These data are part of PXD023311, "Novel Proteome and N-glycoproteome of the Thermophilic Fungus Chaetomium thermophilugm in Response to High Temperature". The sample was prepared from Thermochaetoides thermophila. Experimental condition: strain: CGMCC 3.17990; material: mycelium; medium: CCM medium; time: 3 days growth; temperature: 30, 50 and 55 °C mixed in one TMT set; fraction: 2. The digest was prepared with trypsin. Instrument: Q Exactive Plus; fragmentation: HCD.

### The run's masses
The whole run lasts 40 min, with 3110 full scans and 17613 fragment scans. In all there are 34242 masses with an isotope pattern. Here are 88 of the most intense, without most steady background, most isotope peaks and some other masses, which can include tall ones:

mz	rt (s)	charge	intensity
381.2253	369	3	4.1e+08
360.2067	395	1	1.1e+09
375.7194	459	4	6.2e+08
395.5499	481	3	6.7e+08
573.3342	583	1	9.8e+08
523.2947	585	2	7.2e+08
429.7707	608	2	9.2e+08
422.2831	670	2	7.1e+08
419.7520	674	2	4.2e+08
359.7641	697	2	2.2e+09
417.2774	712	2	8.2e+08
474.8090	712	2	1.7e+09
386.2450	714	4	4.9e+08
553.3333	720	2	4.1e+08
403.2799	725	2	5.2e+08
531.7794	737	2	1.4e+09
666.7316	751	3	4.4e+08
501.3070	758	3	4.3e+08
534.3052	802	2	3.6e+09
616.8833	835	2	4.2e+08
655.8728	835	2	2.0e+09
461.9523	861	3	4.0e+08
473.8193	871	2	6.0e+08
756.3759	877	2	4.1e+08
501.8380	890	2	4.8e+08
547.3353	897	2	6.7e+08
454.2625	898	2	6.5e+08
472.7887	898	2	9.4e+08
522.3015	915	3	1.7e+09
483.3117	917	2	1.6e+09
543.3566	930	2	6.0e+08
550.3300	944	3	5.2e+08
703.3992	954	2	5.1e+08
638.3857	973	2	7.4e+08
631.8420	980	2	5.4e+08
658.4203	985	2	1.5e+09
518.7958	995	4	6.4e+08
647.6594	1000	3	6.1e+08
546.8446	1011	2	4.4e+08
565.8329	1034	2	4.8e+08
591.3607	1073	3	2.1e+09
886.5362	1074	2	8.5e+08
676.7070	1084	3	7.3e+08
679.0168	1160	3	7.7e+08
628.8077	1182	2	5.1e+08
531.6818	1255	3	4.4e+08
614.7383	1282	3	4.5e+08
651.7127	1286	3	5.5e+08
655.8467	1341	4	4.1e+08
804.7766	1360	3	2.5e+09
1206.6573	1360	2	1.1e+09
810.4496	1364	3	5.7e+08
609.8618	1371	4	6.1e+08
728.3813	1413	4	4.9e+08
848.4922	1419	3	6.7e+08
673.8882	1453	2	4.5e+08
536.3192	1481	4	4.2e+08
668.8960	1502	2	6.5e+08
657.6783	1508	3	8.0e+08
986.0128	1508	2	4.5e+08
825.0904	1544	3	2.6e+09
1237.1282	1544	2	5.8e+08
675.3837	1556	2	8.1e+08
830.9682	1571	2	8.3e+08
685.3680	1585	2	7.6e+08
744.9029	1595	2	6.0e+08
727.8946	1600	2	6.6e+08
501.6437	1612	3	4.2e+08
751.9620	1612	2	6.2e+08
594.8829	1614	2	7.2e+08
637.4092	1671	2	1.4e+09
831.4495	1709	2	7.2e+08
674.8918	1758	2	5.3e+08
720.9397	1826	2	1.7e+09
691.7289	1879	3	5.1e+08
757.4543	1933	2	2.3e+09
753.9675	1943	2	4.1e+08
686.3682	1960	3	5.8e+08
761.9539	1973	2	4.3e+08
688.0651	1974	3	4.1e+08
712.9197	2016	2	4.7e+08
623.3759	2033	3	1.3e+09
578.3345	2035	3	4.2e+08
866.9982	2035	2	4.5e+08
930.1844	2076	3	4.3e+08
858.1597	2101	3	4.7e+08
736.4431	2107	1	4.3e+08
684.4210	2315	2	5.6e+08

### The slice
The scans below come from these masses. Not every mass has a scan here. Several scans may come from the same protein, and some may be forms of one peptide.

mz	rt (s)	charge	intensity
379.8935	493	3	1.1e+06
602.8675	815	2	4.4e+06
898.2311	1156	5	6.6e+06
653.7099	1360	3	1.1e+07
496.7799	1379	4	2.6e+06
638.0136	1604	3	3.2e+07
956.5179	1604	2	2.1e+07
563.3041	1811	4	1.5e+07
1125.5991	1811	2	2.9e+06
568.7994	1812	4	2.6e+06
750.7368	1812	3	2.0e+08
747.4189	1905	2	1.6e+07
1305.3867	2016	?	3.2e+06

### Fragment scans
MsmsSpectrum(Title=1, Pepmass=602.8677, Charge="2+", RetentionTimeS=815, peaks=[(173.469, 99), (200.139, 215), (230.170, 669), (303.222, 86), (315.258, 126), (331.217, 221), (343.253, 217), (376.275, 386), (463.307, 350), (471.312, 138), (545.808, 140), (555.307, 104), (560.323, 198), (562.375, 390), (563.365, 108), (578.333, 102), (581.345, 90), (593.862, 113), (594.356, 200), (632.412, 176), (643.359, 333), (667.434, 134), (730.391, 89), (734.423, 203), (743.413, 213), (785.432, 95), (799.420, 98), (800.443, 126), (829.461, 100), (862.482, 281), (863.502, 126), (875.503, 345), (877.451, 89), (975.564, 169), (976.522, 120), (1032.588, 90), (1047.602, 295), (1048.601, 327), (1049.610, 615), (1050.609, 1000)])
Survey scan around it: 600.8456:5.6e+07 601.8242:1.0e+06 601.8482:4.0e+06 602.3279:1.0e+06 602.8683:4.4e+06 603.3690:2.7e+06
First choice: [+229.1629]-LQGDSVK[+229.1629] - almost certain
Annotation: 230.170 -> whole tag; 315.258 -> a_1; 343.253 -> b_1; 376.275 -> y_1; 471.312 -> b_2; 562.375 -> y_3; 593.862 -> parent-H2O++; 594.356 -> parent-NH3++; 643.359 -> b_4; 730.391 -> b_5; 734.423 -> y_5; 829.461 -> b_6; 862.482 -> y_6

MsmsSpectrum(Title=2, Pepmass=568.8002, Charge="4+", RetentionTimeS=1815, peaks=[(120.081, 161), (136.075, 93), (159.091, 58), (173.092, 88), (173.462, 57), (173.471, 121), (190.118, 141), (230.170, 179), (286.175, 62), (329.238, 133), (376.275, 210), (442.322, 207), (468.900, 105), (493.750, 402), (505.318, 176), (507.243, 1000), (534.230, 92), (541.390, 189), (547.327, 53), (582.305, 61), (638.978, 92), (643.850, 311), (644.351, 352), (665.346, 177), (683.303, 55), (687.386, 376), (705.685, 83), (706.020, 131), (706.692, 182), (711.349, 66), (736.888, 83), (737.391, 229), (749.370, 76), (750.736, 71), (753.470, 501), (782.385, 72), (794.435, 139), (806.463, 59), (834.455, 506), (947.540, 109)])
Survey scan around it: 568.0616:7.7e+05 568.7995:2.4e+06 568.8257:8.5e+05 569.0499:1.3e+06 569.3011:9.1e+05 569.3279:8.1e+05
First choice: unknown

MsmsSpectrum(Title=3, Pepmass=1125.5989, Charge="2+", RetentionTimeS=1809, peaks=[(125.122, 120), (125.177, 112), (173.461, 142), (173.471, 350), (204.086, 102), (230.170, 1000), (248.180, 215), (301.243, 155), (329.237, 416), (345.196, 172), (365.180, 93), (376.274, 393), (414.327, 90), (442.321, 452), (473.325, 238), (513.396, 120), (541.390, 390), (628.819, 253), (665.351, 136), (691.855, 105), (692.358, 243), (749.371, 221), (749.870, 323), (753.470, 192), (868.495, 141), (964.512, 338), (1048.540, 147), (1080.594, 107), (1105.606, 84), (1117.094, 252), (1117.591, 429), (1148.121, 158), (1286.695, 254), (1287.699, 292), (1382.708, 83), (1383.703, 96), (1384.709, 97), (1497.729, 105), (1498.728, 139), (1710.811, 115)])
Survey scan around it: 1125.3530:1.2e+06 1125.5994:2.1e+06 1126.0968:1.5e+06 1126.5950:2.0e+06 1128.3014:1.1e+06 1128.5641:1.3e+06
First choice: [+229.1629]-VIVPDDRFDWLC[+57.0215]EK[+229.1629] - almost certain
Annotation: 230.170 -> whole tag; 301.243 -> a_1; 329.237 -> b_1; 376.274 -> y_1; 414.327 -> a_2; 442.321 -> b_2; 513.396 -> a_3; 541.390 -> b_3; 665.351 -> y_3; 691.855 -> y_8++; 749.371 -> y_9++; 749.870 -> y_9++ M+1; 753.470 -> b_5; 868.495 -> b_6; 964.512 -> y_5; 1117.094 -> parent-NH3++; 1117.591 -> parent-NH3++ M+1; 1286.695 -> b_9; 1287.699 -> b_9 M+1; 1382.708 -> y_8; 1383.703 -> y_8 M+1; 1384.709 -> y_8 M+2; 1497.729 -> y_9; 1498.728 -> y_9 M+1

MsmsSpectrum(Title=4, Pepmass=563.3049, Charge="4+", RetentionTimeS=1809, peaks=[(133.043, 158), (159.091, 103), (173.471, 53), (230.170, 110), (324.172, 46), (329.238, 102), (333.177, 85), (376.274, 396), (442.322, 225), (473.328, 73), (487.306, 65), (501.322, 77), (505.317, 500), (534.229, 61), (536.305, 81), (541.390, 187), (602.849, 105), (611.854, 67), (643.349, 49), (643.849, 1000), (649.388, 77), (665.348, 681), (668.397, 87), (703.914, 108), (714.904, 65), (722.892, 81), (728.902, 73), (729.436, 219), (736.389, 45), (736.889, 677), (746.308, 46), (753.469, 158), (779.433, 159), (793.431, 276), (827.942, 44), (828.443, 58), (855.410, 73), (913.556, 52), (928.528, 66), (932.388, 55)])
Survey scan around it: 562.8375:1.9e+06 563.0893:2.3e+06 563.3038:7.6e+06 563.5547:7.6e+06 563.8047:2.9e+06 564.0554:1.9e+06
The same neutral mass as scan 3, at another charge and at about the same time. The peaks in common include that scan's b_1, b_2, b_3, b_5, y_1 and y_3.
First choice: [+229.1629]-VIVPDDRFDWLC[+57.0215]EK[+229.1629] - almost certain
Annotation: 133.043 -> immonium C(cam); 159.091 -> immonium W; 230.170 -> whole tag; 324.172 -> y_3-H2O++; 329.238 -> b_1; 333.177 -> y_3++; 376.274 -> y_1; 442.322 -> b_2; 487.306 -> y_2-H2O; 505.317 -> y_2; 534.229 -> internal DDRF; 541.390 -> b_3; 643.849 -> b_9++; 665.348 -> y_3; 736.889 -> b_10++; 746.308 -> internal PDDRFD; 753.469 -> b_5; 793.431 -> b_11++; 855.410 -> y_11++

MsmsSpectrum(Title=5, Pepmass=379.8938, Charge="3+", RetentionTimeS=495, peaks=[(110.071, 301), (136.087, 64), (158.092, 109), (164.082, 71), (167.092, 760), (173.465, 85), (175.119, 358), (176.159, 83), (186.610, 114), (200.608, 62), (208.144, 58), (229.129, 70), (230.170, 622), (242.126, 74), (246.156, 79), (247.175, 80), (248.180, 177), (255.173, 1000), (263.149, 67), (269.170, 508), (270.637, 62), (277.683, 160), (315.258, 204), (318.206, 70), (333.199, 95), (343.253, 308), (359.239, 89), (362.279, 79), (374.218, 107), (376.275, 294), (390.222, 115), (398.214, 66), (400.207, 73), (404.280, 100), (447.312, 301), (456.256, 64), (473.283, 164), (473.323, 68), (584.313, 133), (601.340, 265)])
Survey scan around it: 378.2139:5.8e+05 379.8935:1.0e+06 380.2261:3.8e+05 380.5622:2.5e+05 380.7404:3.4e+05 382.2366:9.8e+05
First choice: [+229.1629]-LH[+57.0215]QNLAR - highly likely
Annotation: 110.071 -> immonium H; 158.092 -> y_1-NH3; 175.119 -> y_1; 229.129 -> y_2-NH3; 230.170 -> whole tag; 246.156 -> y_2; 269.170 -> b_2++; 315.258 -> a_1; 333.199 -> b_3++; 343.253 -> b_1; 359.239 -> y_3; 374.218 -> parent-NH3+++; 390.222 -> b_4++; 398.214 -> y_6++; 456.256 -> y_4-NH3; 473.283 -> y_4; 584.313 -> y_5-NH3; 601.340 -> y_5

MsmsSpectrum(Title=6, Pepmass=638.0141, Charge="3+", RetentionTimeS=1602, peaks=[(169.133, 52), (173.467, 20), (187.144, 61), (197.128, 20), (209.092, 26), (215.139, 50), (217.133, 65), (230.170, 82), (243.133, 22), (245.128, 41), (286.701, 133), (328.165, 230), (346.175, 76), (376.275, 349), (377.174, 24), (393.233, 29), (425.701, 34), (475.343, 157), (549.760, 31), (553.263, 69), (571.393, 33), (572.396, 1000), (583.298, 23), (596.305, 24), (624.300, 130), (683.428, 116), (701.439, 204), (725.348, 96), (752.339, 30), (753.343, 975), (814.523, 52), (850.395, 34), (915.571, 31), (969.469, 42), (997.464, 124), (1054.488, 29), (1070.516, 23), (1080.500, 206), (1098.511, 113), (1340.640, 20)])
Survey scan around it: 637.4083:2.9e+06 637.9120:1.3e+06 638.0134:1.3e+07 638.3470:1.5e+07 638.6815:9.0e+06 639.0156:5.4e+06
First choice: [+229.1629]-YC[+57.0215]AEPFTIEPVK[+229.1629] - almost certain
Annotation: 169.133 -> internal PV-CO; 187.144 -> internal TI-CO; 197.128 -> internal PV; 215.139 -> internal TI; 217.133 -> internal PF-CO; 230.170 -> whole tag; 243.133 -> internal IE; 245.128 -> internal PF; 286.701 -> y_3++; 328.165 -> internal PFT-H2O; 346.175 -> internal PFT; 376.275 -> y_1; 393.233 -> b_1; 475.343 -> y_2; 553.263 -> b_2; 572.396 -> y_3; 596.305 -> a_3; 624.300 -> b_3; 683.428 -> y_4-H2O; 701.439 -> y_4; 725.348 -> a_4; 753.343 -> b_4; 814.523 -> y_5; 850.395 -> b_5; 915.571 -> y_6; 969.469 -> a_6; 997.464 -> b_6; 1070.516 -> a_7; 1080.500 -> b_7-H2O; 1098.511 -> b_7; 1340.640 -> b_9

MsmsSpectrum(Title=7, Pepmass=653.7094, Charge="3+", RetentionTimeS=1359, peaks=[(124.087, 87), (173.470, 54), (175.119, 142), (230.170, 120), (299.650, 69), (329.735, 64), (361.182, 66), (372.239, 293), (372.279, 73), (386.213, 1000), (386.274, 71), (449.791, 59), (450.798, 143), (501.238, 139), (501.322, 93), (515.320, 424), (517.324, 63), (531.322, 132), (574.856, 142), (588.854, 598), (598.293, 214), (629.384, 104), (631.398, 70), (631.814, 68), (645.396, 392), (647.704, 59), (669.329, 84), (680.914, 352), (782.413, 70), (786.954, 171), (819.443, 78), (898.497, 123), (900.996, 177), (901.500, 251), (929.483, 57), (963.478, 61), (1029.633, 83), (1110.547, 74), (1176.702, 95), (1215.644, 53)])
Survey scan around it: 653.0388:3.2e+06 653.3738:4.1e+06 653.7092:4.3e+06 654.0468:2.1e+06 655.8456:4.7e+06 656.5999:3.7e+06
First choice: [+229.1629]-DK[+229.1629]PVYPVILDADR - more likely than not
Annotation: 175.119 -> y_1; 230.170 -> whole tag; 361.182 -> y_3; 449.791 -> b_4++; 531.322 -> b_5++; 629.384 -> b_7++; 647.704 -> parent-H2O+++; 898.497 -> y_8

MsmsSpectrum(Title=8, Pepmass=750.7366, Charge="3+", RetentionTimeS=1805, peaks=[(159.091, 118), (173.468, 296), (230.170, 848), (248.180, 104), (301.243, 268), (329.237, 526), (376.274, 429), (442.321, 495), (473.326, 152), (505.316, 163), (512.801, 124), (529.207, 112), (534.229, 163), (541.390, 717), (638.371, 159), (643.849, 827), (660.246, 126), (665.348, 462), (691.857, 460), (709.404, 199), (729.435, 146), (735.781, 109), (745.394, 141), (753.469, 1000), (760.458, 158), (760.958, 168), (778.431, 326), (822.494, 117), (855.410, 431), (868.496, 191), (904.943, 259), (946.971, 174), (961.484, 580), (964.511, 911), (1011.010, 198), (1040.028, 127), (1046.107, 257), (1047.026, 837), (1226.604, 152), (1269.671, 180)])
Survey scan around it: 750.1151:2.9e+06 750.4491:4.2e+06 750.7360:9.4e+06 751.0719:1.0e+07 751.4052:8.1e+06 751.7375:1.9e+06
Same neutral mass as scan 4, in a different charge state and at about the same time. The peaks in common include scan 4's b_2, b_3, b_5, b_9++, y_1, y_2, y_3 and y_11++.
First choice: [+229.1629]-VIVPDDRFDWLC[+57.0215]EK[+229.1629] - almost certain
Annotation: 159.091 -> immonium W; 230.170 -> whole tag; 301.243 -> a_1; 329.237 -> b_1; 376.274 -> y_1; 442.321 -> b_2; 505.316 -> y_2; 512.801 -> b_7++; 534.229 -> internal DDRF; 541.390 -> b_3; 643.849 -> b_9++; 665.348 -> y_3; 691.857 -> y_8++; 753.469 -> b_5; 778.431 -> y_4; 855.410 -> y_11++; 868.496 -> b_6; 904.943 -> y_12++; 961.484 -> y_13++; 964.511 -> y_5; 1226.604 -> y_7; 1269.671 -> b_9-NH3

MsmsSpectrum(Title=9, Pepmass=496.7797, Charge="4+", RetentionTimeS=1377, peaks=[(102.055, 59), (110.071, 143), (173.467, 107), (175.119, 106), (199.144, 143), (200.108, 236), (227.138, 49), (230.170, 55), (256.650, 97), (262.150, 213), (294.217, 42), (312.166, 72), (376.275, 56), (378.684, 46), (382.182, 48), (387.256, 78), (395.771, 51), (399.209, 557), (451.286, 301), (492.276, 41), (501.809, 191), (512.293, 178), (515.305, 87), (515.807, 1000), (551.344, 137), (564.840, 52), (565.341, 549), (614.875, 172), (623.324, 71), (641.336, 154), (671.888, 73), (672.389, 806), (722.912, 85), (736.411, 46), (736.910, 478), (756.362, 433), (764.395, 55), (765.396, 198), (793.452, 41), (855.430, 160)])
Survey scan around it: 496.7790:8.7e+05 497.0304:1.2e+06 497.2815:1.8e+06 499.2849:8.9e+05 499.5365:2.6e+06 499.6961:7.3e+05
First choice: [+229.1629]-K[+229.1629]WQEVVDEIHSR - almost certain
Annotation: 102.055 -> immonium E; 110.071 -> immonium H; 175.119 -> y_1; 199.144 -> internal VV; 200.108 -> y_3++; 230.170 -> whole tag; 256.650 -> y_4++; 262.150 -> y_2; 294.217 -> b_1++; 312.166 -> y_5-H2O++; 378.684 -> y_6++; 382.182 -> y_3-NH3; 387.256 -> b_2++; 399.209 -> y_3; 451.286 -> b_3++; 492.276 -> parent-H2O++++; 512.293 -> y_4; 515.807 -> b_4++; 565.341 -> b_5++; 614.875 -> b_6++; 623.324 -> y_5-H2O; 641.336 -> y_5; 672.389 -> b_7++; 736.910 -> b_8++; 756.362 -> y_6; 793.452 -> b_9++; 855.430 -> y_7

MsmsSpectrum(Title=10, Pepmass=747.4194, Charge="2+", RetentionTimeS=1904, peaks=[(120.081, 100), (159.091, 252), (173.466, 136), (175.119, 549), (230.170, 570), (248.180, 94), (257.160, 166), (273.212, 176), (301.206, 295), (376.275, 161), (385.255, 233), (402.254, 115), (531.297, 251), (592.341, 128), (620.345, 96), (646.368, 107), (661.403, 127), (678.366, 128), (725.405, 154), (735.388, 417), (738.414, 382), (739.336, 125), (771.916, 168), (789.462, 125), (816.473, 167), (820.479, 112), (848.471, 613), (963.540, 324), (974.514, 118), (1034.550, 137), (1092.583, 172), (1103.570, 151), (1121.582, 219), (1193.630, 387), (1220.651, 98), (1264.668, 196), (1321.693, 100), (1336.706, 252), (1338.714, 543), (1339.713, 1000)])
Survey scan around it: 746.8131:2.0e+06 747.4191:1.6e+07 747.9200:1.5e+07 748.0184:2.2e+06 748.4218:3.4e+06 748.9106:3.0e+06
First choice: [+229.1629]-ATEFGIWSVVR - almost certain
Annotation: 120.081 -> immonium F; 159.091 -> immonium W; 175.119 -> y_1; 230.170 -> whole tag; 257.160 -> y_2-NH3; 273.212 -> a_1; 301.206 -> b_1; 402.254 -> b_2; 531.297 -> b_3; 646.368 -> y_5; 678.366 -> b_4; 735.388 -> b_5; 738.414 -> parent-H2O++; 816.473 -> y_7; 820.479 -> a_6; 848.471 -> b_6; 963.540 -> y_8; 1034.550 -> b_7; 1092.583 -> y_9; 1103.570 -> b_8-H2O; 1121.582 -> b_8; 1193.630 -> y_10; 1220.651 -> b_9

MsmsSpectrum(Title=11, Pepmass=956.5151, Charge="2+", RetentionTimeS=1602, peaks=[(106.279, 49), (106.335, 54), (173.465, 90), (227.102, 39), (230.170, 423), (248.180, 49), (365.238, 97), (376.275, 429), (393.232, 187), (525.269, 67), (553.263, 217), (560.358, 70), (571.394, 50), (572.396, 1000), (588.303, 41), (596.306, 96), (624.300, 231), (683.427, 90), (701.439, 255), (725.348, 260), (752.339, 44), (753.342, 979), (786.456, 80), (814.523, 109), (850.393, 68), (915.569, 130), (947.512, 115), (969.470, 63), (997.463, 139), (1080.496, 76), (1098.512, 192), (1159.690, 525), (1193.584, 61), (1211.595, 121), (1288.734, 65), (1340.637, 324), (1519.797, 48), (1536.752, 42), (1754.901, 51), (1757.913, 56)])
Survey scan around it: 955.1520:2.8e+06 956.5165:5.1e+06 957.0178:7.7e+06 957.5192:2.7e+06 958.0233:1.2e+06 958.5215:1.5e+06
The same neutral mass as scan 6, at another charge and at about the same time. Recurring here: that scan's b_6, b_7, b_9, y_1, y_3, y_4, y_5 and y_6.
First choice: [+229.1629]-YC[+57.0215]AEPFTIEPVK[+229.1629] - almost certain
Annotation: 227.102 -> internal EP; 230.170 -> whole tag; 365.238 -> a_1; 376.275 -> y_1; 393.232 -> b_1; 525.269 -> a_2; 553.263 -> b_2; 572.396 -> y_3; 588.303 -> internal PFTIE; 596.306 -> a_3; 624.300 -> b_3; 683.427 -> y_4-H2O; 701.439 -> y_4; 725.348 -> a_4; 753.342 -> b_4; 814.523 -> y_5; 850.393 -> b_5; 915.569 -> y_6; 947.512 -> parent-H2O++; 969.470 -> a_6; 997.463 -> b_6; 1080.496 -> b_7-H2O; 1098.512 -> b_7; 1159.690 -> y_8; 1193.584 -> b_8-H2O; 1211.595 -> b_8; 1288.734 -> y_9; 1340.637 -> b_9; 1519.797 -> y_11; 1536.752 -> b_11

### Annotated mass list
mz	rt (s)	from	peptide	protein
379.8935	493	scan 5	[+229.1629]-LH[+57.0215]QNLAR	phenylalanine--tRNA ligase (G0S5P2)
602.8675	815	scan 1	[+229.1629]-LQGDSVK[+229.1629]	alpha-1,3-glucan synthase (G0S3E0)
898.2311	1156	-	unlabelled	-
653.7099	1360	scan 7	[+229.1629]-DK[+229.1629]PVYPVILDADR (uncertain)	phenylalanine--tRNA ligase (G0S5P2), if the peptide is right
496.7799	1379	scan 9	[+229.1629]-K[+229.1629]WQEVVDEIHSR	alpha-1,3-glucan synthase (G0S3E0)
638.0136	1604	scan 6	[+229.1629]-YC[+57.0215]AEPFTIEPVK[+229.1629]	phenylalanine--tRNA ligase (G0S5P2)
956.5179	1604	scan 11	[+229.1629]-YC[+57.0215]AEPFTIEPVK[+229.1629]	phenylalanine--tRNA ligase (G0S5P2)
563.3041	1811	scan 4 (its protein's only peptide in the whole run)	[+229.1629]-VIVPDDRFDWLC[+57.0215]EK[+229.1629]	Obg-like ATPase 1 (G0SDX2) (rests on one peptide)
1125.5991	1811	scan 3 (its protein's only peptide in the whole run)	[+229.1629]-VIVPDDRFDWLC[+57.0215]EK[+229.1629]	Obg-like ATPase 1 (G0SDX2) (rests on one peptide)
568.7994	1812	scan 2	unlabelled	-
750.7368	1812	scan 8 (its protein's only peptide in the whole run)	[+229.1629]-VIVPDDRFDWLC[+57.0215]EK[+229.1629]	Obg-like ATPase 1 (G0SDX2) (rests on one peptide)
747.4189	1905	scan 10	[+229.1629]-ATEFGIWSVVR	alpha-1,3-glucan synthase (G0S3E0)
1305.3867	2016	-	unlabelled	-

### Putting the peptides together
- Scans 1, 9 and 10: 3 peptides of alpha-1,3-glucan synthase (CTHT_0020670, G0S3E0, Chaetomium thermophilum). These scans cover residues 160-171, 372-378 and 610-620 of its 2372 residues.
- Scans 5, 6 and 11: 2 peptides of phenylalanine--tRNA ligase (CTHT_0024970, G0S5P2, Chaetomium thermophilum). These scans cover residues 137-143 and 268-279 of its 604 residues. Scan 7 may belong here too.